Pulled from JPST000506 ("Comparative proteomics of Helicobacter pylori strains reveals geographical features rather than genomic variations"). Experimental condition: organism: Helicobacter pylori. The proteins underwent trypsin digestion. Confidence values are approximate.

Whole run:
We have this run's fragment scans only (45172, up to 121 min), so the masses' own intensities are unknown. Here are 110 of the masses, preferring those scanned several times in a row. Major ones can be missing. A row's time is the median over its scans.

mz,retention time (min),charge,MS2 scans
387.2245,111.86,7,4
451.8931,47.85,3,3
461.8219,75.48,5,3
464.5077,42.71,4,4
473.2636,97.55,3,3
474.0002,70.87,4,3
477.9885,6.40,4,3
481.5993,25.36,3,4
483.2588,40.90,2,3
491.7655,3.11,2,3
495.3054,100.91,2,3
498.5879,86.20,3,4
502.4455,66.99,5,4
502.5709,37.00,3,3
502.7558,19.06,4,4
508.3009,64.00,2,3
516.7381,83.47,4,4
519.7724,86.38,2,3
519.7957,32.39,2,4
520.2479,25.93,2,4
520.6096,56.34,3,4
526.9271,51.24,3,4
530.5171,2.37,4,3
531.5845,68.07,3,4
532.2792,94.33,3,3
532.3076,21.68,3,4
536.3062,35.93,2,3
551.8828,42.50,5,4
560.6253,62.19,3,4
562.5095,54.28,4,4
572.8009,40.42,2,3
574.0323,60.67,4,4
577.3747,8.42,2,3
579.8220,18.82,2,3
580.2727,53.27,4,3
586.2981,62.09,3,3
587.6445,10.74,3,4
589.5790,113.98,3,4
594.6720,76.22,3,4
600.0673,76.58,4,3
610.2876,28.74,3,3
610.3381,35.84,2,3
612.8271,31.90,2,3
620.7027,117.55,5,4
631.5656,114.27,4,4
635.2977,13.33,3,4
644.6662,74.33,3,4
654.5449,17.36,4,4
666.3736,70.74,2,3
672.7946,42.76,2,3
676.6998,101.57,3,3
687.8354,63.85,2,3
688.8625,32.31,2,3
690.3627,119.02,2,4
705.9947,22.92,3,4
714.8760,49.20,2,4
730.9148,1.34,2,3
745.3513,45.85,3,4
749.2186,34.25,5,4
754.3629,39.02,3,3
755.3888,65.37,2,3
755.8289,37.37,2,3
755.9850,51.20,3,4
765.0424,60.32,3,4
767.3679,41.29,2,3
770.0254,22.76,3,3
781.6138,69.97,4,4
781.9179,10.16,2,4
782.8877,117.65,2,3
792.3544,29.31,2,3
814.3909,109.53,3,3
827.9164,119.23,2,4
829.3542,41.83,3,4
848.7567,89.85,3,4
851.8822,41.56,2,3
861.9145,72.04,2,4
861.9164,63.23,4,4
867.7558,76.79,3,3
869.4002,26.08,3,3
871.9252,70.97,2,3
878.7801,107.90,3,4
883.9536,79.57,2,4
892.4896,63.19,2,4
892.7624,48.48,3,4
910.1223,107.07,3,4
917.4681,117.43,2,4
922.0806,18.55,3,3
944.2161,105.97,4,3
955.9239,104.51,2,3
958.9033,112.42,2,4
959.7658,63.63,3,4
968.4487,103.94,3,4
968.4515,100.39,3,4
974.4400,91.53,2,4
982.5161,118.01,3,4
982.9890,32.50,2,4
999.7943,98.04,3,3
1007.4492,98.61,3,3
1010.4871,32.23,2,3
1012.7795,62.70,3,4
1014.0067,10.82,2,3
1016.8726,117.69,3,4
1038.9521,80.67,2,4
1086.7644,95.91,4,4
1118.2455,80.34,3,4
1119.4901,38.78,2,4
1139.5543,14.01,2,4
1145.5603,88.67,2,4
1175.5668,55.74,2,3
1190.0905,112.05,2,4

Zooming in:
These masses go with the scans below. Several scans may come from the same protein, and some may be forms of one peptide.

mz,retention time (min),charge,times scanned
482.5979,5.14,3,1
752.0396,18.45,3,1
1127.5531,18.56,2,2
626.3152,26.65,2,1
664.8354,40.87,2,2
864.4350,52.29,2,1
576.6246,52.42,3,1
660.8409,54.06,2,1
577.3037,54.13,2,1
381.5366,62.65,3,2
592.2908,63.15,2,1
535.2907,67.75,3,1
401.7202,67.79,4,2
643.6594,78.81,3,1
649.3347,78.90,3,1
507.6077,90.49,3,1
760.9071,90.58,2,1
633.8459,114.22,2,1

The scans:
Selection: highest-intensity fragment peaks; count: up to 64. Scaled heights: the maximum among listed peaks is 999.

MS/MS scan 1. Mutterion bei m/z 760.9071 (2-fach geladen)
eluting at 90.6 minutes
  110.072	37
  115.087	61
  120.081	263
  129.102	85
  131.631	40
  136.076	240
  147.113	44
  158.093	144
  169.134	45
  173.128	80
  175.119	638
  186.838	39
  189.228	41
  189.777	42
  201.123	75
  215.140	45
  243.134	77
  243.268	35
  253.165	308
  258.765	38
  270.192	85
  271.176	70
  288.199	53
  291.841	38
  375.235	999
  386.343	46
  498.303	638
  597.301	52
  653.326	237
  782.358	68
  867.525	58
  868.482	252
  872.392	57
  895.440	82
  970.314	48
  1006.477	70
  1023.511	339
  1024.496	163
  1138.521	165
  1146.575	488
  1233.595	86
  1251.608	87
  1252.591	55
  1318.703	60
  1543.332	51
Fragment ions:
y1 175.119
y2 288.199
y3 375.235
y5 653.326
y6 782.358
y7 895.440
y8 1023.511
y9 1138.521
y10 1251.608
b2 270.192
b4 498.303
b7 868.482
b9 1146.575
b10 1233.595
y1-NH3 158.093
y2-NH3 271.176
y8-NH3 1006.477
b2-NH3 253.165
int SL-CO 173.128
int SL 201.123
int LE-CO 215.140
int LE 243.134
imm Y 136.076
Peptide matches:
- LRLDQLEYDSLR (99%)

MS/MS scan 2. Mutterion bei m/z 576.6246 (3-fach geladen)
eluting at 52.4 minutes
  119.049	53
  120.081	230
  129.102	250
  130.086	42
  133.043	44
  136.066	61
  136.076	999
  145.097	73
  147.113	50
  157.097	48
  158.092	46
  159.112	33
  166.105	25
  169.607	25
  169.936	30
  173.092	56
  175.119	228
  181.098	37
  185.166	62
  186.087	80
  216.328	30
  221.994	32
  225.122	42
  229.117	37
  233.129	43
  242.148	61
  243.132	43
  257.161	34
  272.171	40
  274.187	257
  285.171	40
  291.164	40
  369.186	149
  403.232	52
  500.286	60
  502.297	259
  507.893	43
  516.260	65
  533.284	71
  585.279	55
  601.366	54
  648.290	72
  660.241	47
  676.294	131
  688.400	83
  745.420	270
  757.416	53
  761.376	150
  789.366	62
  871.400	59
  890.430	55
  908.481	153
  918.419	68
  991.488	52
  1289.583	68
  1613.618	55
Fragment ions:
y1 175.119
y2 274.187
y3 403.232
y4 502.297
y5 601.366
y6 688.400
y7 745.420
y8 908.481
b2 173.092
y1-NH3 158.092
y2-NH3 257.161
a2 145.097
int GQ 186.087
int LE-H2O 225.122
int VE 229.117
int LE 243.132
imm Y 136.076
Peptide matches:
- TALEGQGYYGSVVEVR (99%)

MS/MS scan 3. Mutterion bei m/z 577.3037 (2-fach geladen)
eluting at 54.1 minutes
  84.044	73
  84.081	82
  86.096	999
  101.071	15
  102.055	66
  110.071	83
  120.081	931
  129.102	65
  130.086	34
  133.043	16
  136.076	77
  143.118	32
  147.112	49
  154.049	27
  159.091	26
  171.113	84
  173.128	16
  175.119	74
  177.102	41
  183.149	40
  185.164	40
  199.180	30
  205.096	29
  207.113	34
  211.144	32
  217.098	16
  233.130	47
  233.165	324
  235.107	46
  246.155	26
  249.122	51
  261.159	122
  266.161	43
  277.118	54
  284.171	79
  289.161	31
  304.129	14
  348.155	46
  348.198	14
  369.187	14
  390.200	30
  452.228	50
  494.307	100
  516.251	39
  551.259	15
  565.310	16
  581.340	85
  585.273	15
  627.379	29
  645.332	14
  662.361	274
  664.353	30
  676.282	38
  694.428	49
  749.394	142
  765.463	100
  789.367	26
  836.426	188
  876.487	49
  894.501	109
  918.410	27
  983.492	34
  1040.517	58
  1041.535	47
Fragment ions:
y1 175.119
y2 289.161
y3 452.228
y4 565.310
y5 662.361
y6 749.394
y7 836.426
y8 983.492
y9 1040.517
b2 171.113
y5-NH3 645.332
a2 143.118
int GF-CO 177.102
int PL-CO 183.149
int GF 205.096
int FS-CO 207.113
int PL 211.144
int FS-H2O 217.098
int FS 235.107
imm L/I 86.096
imm F 120.081
imm Y 136.076
Peptide matches:
- LGFSSPLYNR (90%)
- IGFSSPLYNR (10%)
Leucine and isoleucine cannot be told apart here.

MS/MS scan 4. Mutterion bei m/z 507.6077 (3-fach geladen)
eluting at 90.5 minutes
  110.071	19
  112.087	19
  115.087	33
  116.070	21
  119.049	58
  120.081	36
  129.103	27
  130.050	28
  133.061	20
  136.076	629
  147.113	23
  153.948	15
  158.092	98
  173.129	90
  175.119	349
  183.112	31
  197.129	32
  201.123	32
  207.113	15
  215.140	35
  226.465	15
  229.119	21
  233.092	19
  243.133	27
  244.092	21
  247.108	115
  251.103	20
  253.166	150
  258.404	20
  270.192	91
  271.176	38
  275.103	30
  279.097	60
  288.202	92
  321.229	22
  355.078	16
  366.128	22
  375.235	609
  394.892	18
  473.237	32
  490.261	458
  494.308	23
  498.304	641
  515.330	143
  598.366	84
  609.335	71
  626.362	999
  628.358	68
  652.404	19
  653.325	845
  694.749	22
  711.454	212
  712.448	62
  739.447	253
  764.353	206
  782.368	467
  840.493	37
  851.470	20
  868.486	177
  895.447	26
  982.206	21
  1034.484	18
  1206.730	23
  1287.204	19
The same neutral mass as scan 1, at another charge and at about the same time. Recurring here: that scan's b4, b7, y1, y2, y3, y5, y6 and y7.
Fragment ions:
y1 175.119
y2 288.202
y3 375.235
y4 490.261
y5 653.325
y6 782.368
y7 895.447
b2 270.192
b4 498.304
b5 626.362
b6 739.447
b7 868.486
y1-NH3 158.092
y2-NH3 271.176
y4-NH3 473.237
y6-H2O 764.353
b2-NH3 253.166
b5-NH3 609.335
a5 598.366
a6 711.454
a7 840.493
int SL-CO 173.129
int SL-H2O 183.112
int SL 201.123
int LE-CO 215.140
int LD 229.119
int LE 243.133
int DQ 244.092
int YD-CO 251.103
int YD 279.097
int YDS 366.128
imm R-NH3 112.087
imm Y 136.076
Peptide matches:
- LRLDQLEYDSLR (99%)

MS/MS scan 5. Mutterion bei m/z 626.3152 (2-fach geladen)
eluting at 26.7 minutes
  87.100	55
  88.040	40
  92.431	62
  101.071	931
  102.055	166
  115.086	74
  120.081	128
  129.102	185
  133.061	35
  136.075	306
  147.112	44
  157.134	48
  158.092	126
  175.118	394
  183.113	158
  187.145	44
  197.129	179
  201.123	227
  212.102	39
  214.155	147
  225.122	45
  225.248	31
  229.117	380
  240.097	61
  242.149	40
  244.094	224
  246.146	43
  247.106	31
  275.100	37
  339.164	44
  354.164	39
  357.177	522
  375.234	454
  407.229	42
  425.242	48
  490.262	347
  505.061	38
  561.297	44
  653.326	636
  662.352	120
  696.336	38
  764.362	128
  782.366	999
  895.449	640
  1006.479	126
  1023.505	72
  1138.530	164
Relative to scan 1, this peptide measures about 269.18 Da lighter. Shared peaks include scan 1's y1, y3, y5, y6, y7, y8 and y9. Moved by the same mass: that scan's b4 to 229.117 (b2 here).
Fragment ions:
y1 175.118
y3 375.234
y4 490.262
y5 653.326
y6 782.366
y7 895.449
y8 1023.505
y9 1138.530
b2 229.117
b3 357.177
y1-NH3 158.092
y6-H2O 764.362
y8-NH3 1006.479
b3-H2O 339.164
a2 201.123
int QL-CO 214.155
int QL 242.149
int DQ 244.094
imm D 88.040
imm Q 101.071
imm E 102.055
imm Y 136.075
Peptide matches:
- LDQLEYDSLR (99%)

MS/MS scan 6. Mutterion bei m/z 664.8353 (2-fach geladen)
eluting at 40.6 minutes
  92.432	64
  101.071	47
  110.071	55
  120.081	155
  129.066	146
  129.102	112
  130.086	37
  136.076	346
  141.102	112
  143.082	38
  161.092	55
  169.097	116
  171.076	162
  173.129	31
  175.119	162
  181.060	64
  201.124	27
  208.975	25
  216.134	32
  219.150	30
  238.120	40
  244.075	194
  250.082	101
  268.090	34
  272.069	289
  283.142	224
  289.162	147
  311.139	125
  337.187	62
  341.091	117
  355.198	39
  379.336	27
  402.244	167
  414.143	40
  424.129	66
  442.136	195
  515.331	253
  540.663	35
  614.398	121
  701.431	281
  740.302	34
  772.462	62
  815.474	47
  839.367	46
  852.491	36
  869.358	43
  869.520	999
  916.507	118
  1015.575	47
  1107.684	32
Fragment ions:
y1 175.119
y2 289.162
y3 402.244
y4 515.331
y5 614.398
y6 701.431
y7 772.462
y8 869.520
b2 272.069
y8-NH3 852.491
b3-H2O 341.091
b4-H2O 442.136
a2 244.075
int PA-CO 141.102
int PA 169.097
int PASV 355.198
imm Q 101.071
Peptide matches:
- [-17.0265]-QC[+57.0215]STPASVIINR (99%)

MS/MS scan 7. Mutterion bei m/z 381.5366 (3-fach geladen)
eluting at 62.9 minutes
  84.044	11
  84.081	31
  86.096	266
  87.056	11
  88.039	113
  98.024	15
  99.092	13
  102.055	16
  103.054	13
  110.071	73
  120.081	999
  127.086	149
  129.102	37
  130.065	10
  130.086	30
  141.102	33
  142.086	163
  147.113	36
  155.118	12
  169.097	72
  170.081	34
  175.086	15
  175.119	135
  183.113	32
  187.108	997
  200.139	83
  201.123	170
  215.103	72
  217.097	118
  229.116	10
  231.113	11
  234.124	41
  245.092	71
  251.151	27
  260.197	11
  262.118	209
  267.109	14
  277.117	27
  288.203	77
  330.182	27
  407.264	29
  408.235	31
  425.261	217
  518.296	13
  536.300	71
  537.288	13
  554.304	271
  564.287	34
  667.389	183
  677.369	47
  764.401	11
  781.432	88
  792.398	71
Fragment ions:
y1 175.119
y2 288.203
y3 425.261
y4 554.304
y5 667.389
y6 781.432
b2 215.103
y3-NH3 408.235
y6-NH3 764.401
a1 88.039
a2 187.108
int FN-CO 234.124
int HL 251.151
int FN 262.118
int EH 267.109
imm E-H2O 84.044
imm L/I 86.096
imm N 87.056
imm E 102.055
imm H 110.071
imm F 120.081
Peptide matches:
- DVFNIEHLR (99%)

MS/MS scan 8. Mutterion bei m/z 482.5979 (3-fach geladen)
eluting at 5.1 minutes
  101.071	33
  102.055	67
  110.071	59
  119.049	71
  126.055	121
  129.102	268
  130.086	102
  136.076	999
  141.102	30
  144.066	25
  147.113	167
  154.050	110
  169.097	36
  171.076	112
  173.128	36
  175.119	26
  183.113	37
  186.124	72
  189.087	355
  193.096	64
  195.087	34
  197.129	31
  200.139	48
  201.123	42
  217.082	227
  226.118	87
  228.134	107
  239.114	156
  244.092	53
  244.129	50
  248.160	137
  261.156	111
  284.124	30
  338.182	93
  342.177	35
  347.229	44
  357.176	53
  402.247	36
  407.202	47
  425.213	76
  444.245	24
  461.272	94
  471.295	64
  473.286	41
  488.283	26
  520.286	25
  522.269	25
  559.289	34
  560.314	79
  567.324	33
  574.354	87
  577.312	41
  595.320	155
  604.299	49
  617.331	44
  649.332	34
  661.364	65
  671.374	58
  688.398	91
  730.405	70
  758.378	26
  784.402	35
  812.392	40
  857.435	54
Fragment ions:
y1 147.113
y2 248.160
y3 347.229
y4 461.272
y5 574.354
y6 688.398
b2 239.114
b3 338.182
b4 425.213
b6 595.320
b7 758.378
y1-H2O 129.102
y1-NH3 130.086
y4-NH3 444.245
y6-NH3 671.374
b4-H2O 407.202
b5-H2O 520.286
b6-H2O 577.312
a6 567.324
int SL-CO 173.128
int SL-H2O 183.113
int NL-CO 200.139
int SL 201.123
int NL 228.134
int NLN 342.177
imm H 110.071
imm Y 136.076
Peptide matches:
- THVSLGYNLNVTK (99%)
Another precursor seems to contribute: IDQLNEATSAINR [z=3] - y1 175.119, b3 357.176, y3 402.247, y4 473.286, y5 560.314, y6 661.364

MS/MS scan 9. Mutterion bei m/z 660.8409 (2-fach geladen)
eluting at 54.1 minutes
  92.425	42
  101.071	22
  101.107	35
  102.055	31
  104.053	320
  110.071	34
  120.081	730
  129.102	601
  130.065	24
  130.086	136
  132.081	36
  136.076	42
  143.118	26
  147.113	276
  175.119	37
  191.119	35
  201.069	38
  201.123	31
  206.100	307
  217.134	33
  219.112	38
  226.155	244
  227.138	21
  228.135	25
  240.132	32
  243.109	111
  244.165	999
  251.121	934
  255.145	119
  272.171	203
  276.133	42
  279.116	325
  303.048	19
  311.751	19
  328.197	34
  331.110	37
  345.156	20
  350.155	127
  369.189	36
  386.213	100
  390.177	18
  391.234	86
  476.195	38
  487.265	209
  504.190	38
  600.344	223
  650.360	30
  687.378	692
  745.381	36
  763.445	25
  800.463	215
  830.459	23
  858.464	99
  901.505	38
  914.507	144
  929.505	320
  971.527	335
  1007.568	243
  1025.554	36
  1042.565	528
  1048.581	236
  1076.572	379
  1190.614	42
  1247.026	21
Fragment ions:
y1 175.119
y2 272.171
y3 386.213
y4 487.265
y5 600.344
y6 687.378
y7 800.463
y8 914.507
y9 971.527
y10 1042.565
b2 279.116
b3 350.155
y2-NH3 255.145
y3-NH3 369.189
b5-NH3 504.190
a2 251.121
int FA-CO 191.119
int LS 201.123
int FA 219.112
int NL 228.135
int AGN 243.109
int FAG 276.133
int FAGN 390.177
imm M 104.053
imm F 120.081
Peptide matches:
- MFAGNLSLTNPR (99%)

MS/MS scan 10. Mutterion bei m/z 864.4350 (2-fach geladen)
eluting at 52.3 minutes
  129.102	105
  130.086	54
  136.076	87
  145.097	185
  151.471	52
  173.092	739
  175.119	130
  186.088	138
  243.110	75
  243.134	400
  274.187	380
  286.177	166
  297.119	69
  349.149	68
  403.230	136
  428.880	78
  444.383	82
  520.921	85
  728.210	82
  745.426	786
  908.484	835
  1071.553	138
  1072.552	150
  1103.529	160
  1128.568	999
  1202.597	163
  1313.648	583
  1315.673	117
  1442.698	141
Same neutral mass as scan 2, in a different charge state and at about the same time. Shared peaks include scan 2's b2, y1, y2, y3, y7 and y8.
Fragment ions:
y1 175.119
y2 274.187
y3 403.230
y7 745.426
y8 908.484
y9 1071.553
y10 1128.568
y12 1313.648
y13 1442.698
b2 173.092
b3 286.177
a2 145.097
int GQ 186.088
int GQG 243.110
int LE 243.134
int QGY 349.149
imm Y 136.076
y9 iso1 1072.552
Peptide matches:
- TALEGQGYYGSVVEVR (99%)

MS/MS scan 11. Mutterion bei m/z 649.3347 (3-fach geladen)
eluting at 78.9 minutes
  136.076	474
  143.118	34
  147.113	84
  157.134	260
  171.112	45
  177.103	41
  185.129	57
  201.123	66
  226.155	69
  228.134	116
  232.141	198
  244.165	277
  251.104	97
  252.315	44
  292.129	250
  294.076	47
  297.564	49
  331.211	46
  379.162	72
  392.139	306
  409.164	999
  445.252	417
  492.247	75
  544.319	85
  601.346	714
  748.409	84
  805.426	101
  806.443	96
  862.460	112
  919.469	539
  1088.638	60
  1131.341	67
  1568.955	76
Fragment ions:
y2 232.141
y3 331.211
y4 445.252
y5 544.319
y6 601.346
y7 748.409
y8 805.426
y9 862.460
y10 919.469
b2 201.123
b4 492.247
int SY 251.104
int YQ 292.129
int SYQ 379.162
imm Y 136.076
Peptide matches:
- ISYQYIQQGGGFGVNVGR isolated at M+3 (99%)

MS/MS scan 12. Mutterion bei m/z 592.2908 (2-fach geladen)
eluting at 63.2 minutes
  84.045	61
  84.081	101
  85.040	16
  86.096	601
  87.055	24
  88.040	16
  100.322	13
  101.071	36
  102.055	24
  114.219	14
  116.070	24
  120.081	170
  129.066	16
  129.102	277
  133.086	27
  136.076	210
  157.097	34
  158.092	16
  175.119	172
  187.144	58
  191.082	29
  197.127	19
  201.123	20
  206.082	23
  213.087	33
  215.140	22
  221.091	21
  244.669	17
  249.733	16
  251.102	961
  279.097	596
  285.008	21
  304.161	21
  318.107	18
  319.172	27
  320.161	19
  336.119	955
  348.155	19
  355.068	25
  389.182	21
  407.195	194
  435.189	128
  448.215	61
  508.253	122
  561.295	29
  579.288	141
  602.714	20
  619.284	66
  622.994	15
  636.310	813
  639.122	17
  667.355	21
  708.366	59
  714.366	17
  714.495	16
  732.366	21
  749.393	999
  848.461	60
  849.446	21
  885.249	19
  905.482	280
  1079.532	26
Fragment ions:
y1 175.119
y2 304.161
y4 508.253
y5 579.288
y6 636.310
y7 749.393
y8 848.461
y9 905.482
b2 279.097
b3 336.119
b4 435.189
y1-NH3 158.092
y6-NH3 619.284
y7-NH3 732.366
b3-H2O 318.107
a1 88.040
a2 251.102
a4 407.195
int GA-CO 101.071
int GA 129.066
int GV-CO 129.102
int GV 157.097
int YG 221.091
int YGV 320.161
imm E-H2O 84.045
imm L/I 86.096
imm E 102.055
imm F 120.081
imm Y 136.076
Peptide matches:
- DYGVIGAGFER (99%)

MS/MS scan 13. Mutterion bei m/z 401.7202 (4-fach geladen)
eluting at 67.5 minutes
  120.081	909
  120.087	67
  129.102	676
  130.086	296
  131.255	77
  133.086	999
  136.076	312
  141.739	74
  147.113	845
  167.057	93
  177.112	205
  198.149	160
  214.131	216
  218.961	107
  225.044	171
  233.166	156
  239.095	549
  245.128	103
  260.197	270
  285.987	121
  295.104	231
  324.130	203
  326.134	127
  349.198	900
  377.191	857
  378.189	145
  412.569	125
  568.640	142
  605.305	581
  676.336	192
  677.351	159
Fragment ions:
y1 147.113
y2 260.197
b2 214.131
b3 377.191
b5 605.305
b6 676.336
y1-H2O 129.102
y1-NH3 130.086
a3 349.198
int PF 245.128
int DAH 324.130
imm F 120.081
imm Y 136.076
Peptide matches:
- RGYLDAHISSPFLK (90%)

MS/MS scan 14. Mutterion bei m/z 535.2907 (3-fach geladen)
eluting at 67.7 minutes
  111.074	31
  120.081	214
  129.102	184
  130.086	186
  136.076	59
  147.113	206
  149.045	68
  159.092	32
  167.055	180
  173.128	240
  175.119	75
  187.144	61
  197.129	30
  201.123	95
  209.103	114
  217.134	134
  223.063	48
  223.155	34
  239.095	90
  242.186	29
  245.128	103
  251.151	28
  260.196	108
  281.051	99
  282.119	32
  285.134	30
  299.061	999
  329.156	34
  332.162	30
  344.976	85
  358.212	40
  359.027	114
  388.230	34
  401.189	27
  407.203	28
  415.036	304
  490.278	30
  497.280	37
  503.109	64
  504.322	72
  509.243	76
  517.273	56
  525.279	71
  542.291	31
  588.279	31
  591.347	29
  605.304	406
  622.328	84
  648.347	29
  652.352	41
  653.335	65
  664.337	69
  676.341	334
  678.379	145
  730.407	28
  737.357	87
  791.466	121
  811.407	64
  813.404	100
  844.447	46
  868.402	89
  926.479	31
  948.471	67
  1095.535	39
Same neutral mass as scan 13, in a different charge state and at about the same time. Recurring here: scan 13's b5, b6, y1 and y2.
Fragment ions:
y1 147.113
y2 260.196
y4 504.322
y5 591.347
y6 678.379
y7 791.466
b4 490.278
b5 605.304
b6 676.341
b7 813.404
b7++ 407.203
b8 926.479
y1-H2O 129.102
y1-NH3 130.086
y2-H2O 242.186
b5-NH3 588.279
a6 648.347
int SPF 332.162
int PFL 358.212
imm F 120.081
imm Y 136.076
Peptide matches:
- RGYLDAHISSPFLK (99%)

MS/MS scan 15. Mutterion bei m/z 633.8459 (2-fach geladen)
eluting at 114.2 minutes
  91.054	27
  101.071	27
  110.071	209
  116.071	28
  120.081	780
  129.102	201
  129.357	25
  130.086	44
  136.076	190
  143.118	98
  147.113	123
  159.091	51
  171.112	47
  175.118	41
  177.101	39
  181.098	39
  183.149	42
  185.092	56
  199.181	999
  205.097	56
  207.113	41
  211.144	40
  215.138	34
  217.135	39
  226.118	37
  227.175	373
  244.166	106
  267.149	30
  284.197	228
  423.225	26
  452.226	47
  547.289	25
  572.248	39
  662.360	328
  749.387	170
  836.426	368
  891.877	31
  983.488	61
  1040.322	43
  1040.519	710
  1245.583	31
Relative to scan 3, this peptide measures about 113.08 Da heavier. The peaks in common include that scan's y1, y3, y5, y6, y7, y8 and y9. Moved by the same mass: that scan's b2 to 284.197 (b3 here).
Fragment ions:
y1 175.118
y3 452.226
y5 662.360
y6 749.387
y7 836.426
y8 983.488
y9 1040.519
b2 227.175
b3 284.197
a2 199.181
int LG-CO 143.118
int LG 171.112
int GF-CO 177.101
int PL-CO 183.149
int SP 185.092
int GF 205.097
int PL 211.144
imm F 120.081
imm Y 136.076
Peptide matches:
- LLGFSSPLYNR (70%)
- LIGFSSPLYNR (25%)
Leucine and isoleucine cannot be told apart here.

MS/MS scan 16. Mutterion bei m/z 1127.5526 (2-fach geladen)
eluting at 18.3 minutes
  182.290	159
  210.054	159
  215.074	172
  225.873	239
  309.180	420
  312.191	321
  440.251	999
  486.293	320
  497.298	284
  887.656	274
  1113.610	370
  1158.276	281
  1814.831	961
Fragment ions:
y4 486.293
y11 1113.610
y17 1814.831
b3 312.191
b4 440.251
Peptide matches:
- TPLQPENC[+57.0215]SNPGAITTSPEIK (60%)

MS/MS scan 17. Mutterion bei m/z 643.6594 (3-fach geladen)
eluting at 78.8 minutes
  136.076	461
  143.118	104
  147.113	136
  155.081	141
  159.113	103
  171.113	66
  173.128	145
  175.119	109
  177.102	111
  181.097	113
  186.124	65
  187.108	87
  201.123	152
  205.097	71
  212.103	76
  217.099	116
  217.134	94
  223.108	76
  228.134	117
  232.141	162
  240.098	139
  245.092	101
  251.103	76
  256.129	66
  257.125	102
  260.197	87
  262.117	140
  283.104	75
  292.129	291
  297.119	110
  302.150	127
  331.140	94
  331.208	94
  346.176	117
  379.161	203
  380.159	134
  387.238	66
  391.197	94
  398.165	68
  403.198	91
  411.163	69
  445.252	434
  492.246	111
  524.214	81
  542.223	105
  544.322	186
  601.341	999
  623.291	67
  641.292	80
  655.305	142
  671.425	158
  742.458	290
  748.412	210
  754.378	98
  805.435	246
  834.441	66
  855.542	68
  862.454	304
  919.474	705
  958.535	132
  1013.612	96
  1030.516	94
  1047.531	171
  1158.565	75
Fragment ions:
y1 175.119
y2 232.141
y3 331.208
y4 445.252
y5 544.322
y6 601.341
y7 748.412
y8 805.435
y9 862.454
y10 919.474
y11 1047.531
b2 201.123
b4 492.246
b5 655.305
b6 754.378
y11-NH3 1030.516
y12-NH3 1158.565
b3-H2O 346.176
a2 173.128
int GF-CO 177.102
int GF 205.097
int SY-CO 223.108
int VQ 228.134
int SY 251.103
int QQ 257.125
int GGF 262.117
int YQ 292.129
int SYQ 379.161
int QYV 391.197
int SYQY 542.223
imm Y 136.076
Peptide matches:
- ISYQYVQQGGGFGVNVGR (98%)

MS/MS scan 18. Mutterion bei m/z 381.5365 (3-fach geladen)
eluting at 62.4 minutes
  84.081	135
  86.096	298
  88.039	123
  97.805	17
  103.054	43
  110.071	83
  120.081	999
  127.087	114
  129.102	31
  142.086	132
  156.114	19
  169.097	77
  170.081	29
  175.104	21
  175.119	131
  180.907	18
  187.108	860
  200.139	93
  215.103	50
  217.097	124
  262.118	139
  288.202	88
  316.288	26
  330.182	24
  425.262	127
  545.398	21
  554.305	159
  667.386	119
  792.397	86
Same precursor as scan 7. Shared peaks include that scan's b2, y1, y2, y3, y4 and y5.
Fragment ions:
y1 175.119
y2 288.202
y3 425.262
y4 554.305
y5 667.386
b2 215.103
a1 88.039
a2 187.108
int FN 262.118
imm L/I 86.096
imm H 110.071
imm F 120.081
Peptide matches:
- DVFNIEHLR (99%)

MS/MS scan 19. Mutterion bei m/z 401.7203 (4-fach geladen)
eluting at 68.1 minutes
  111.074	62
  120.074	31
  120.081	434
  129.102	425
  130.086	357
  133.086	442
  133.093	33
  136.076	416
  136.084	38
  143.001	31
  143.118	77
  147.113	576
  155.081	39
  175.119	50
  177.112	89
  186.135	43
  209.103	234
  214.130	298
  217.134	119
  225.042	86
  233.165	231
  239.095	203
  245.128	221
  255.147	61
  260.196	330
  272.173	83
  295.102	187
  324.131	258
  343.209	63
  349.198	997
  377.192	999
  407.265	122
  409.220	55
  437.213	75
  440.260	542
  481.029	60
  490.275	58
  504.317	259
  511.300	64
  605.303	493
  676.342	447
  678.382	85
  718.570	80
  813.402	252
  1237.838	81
The same precursor as scan 13. The peaks in common include that scan's b2, b3, b5, b6, y1 and y2.
Fragment ions:
y1 147.113
y2 260.196
y3 407.265
y4 504.317
y6 678.382
b2 214.130
b3 377.192
b4 490.275
b5 605.303
b6 676.342
b7 813.402
y1-H2O 129.102
y1-NH3 130.086
a2 186.135
a3 349.198
int AH 209.103
int PF-CO 217.134
int PF 245.128
int DAH 324.131
int AHIS 409.220
int LDAH 437.213
imm F 120.081
imm Y 136.076
Peptide matches:
- RGYLDAHISSPFLK (99%)

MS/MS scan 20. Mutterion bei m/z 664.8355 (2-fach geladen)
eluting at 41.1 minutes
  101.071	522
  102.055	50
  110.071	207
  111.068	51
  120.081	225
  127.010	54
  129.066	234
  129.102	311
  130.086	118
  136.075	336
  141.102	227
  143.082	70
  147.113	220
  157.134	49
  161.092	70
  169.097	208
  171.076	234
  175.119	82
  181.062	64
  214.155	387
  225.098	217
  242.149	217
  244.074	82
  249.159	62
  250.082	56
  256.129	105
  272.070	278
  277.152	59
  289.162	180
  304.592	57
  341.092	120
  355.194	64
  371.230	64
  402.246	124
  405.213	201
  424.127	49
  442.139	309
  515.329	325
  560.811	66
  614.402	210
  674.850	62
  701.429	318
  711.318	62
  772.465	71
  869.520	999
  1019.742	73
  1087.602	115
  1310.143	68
Same precursor as scan 6. The peaks in common include scan 6's y1, y2, y3, y4, y5, y6, y7 and y8.
Fragment ions:
y1 175.119
y2 289.162
y3 402.246
y4 515.329
y5 614.402
y6 701.429
y7 772.465
y8 869.520
b2 272.070
b3-H2O 341.092
b4-H2O 442.139
a2 244.074
int PAS 256.129
int ASVI 371.230
imm Q 101.071
Peptide matches:
- [-17.0265]-QC[+57.0215]STPASVIINR (99%)

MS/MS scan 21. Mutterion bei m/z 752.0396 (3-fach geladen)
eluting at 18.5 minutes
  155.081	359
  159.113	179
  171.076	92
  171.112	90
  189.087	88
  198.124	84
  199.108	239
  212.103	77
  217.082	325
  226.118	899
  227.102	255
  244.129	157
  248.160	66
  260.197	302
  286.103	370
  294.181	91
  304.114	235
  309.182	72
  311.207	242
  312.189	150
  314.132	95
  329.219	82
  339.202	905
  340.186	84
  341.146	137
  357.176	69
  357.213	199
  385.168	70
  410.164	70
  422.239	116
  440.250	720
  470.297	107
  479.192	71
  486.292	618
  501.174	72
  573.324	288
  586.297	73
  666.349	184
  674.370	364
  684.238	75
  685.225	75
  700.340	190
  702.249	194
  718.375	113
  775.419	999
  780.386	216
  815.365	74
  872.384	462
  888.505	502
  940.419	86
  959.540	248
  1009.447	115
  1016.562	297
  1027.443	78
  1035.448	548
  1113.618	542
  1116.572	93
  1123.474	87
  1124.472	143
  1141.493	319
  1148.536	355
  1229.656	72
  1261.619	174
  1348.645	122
Fragment ions:
y2 260.197
y4 486.292
y5 573.324
y6 674.370
y7 775.419
y8 888.505
y9 959.540
y10 1016.562
y11 1113.618
b2 199.108
b3 312.189
b4 440.250
b6 666.349
b7 780.386
b8 940.419
b9 1027.443
b10 1141.493
b3-H2O 294.181
b4-H2O 422.239
b9-H2O 1009.447
b10-H2O 1123.474
b10-NH3 1124.472
a2 171.112
int PG 155.081
int TS-H2O 171.076
int TS 189.087
int QP-CO 198.124
int NP 212.103
int QP 226.118
int PE 227.102
int SPE 314.132
int PLQ 339.202
int PEI 340.186
int PEN 341.146
int PENC[+57.0215] 501.174
int PENC[+57.0215]SN 702.249
Peptide matches:
- TPLQPENC[+57.0215]SNPGAITTSPEIK (99%)

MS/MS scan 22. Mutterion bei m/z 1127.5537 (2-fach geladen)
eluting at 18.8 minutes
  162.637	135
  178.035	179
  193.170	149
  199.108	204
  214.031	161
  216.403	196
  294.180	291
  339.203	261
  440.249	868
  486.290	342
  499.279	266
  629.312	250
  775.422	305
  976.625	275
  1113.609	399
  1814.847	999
Same neutral mass as scan 21, at another charge and at about the same time. The peaks in common include scan 21's b2, b4, y4, y7 and y11.
Fragment ions:
y4 486.290
y7 775.422
y11 1113.609
y17 1814.847
b2 199.108
b4 440.249
b3-H2O 294.180
int PLQ 339.203
Peptide matches:
- TPLQPENC[+57.0215]SNPGAITTSPEIK (90%)

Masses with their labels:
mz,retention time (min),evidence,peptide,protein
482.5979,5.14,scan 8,THVSLGYNLNVTK,bamA
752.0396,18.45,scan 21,TPLQPENC[+57.0215]SNPGAITTSPEIK,a variant or close relative of bamA
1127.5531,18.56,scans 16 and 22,TPLQPENC[+57.0215]SNPGAITTSPEIK,a variant or close relative of bamA
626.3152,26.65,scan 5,LDQLEYDSLR,a variant or close relative of bamA
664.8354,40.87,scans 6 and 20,[-17.0265]-QC[+57.0215]STPASVIINR,bamA
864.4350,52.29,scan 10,TALEGQGYYGSVVEVR,bamA
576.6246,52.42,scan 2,TALEGQGYYGSVVEVR,bamA
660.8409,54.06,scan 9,MFAGNLSLTNPR,bamA
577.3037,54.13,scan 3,LGFSSPLYNR,bamA
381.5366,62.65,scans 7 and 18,DVFNIEHLR,bamA
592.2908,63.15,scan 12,DYGVIGAGFER,bamA
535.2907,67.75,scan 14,RGYLDAHISSPFLK,bamA
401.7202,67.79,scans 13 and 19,RGYLDAHISSPFLK,bamA
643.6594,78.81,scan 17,ISYQYVQQGGGFGVNVGR,a variant or close relative of bamA
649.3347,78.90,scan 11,ISYQYIQQGGGFGVNVGR isolated at M+3,bamA
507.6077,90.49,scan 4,LRLDQLEYDSLR,a variant or close relative of bamA
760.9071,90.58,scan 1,LRLDQLEYDSLR,a variant or close relative of bamA
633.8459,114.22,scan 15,LLGFSSPLYNR (I or L uncertain),bamA

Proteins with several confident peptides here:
- Scans 1, 2, 3, 4, 5, 6, 7, 8, 9, 10, 11, 12, 13, 14, 15, 17, 18, 19, 20, 21 and 22: 14 peptides of Outer membrane protein assembly factor BamA (bamA, O25369) or of its close relatives. Scan 16 may belong here too.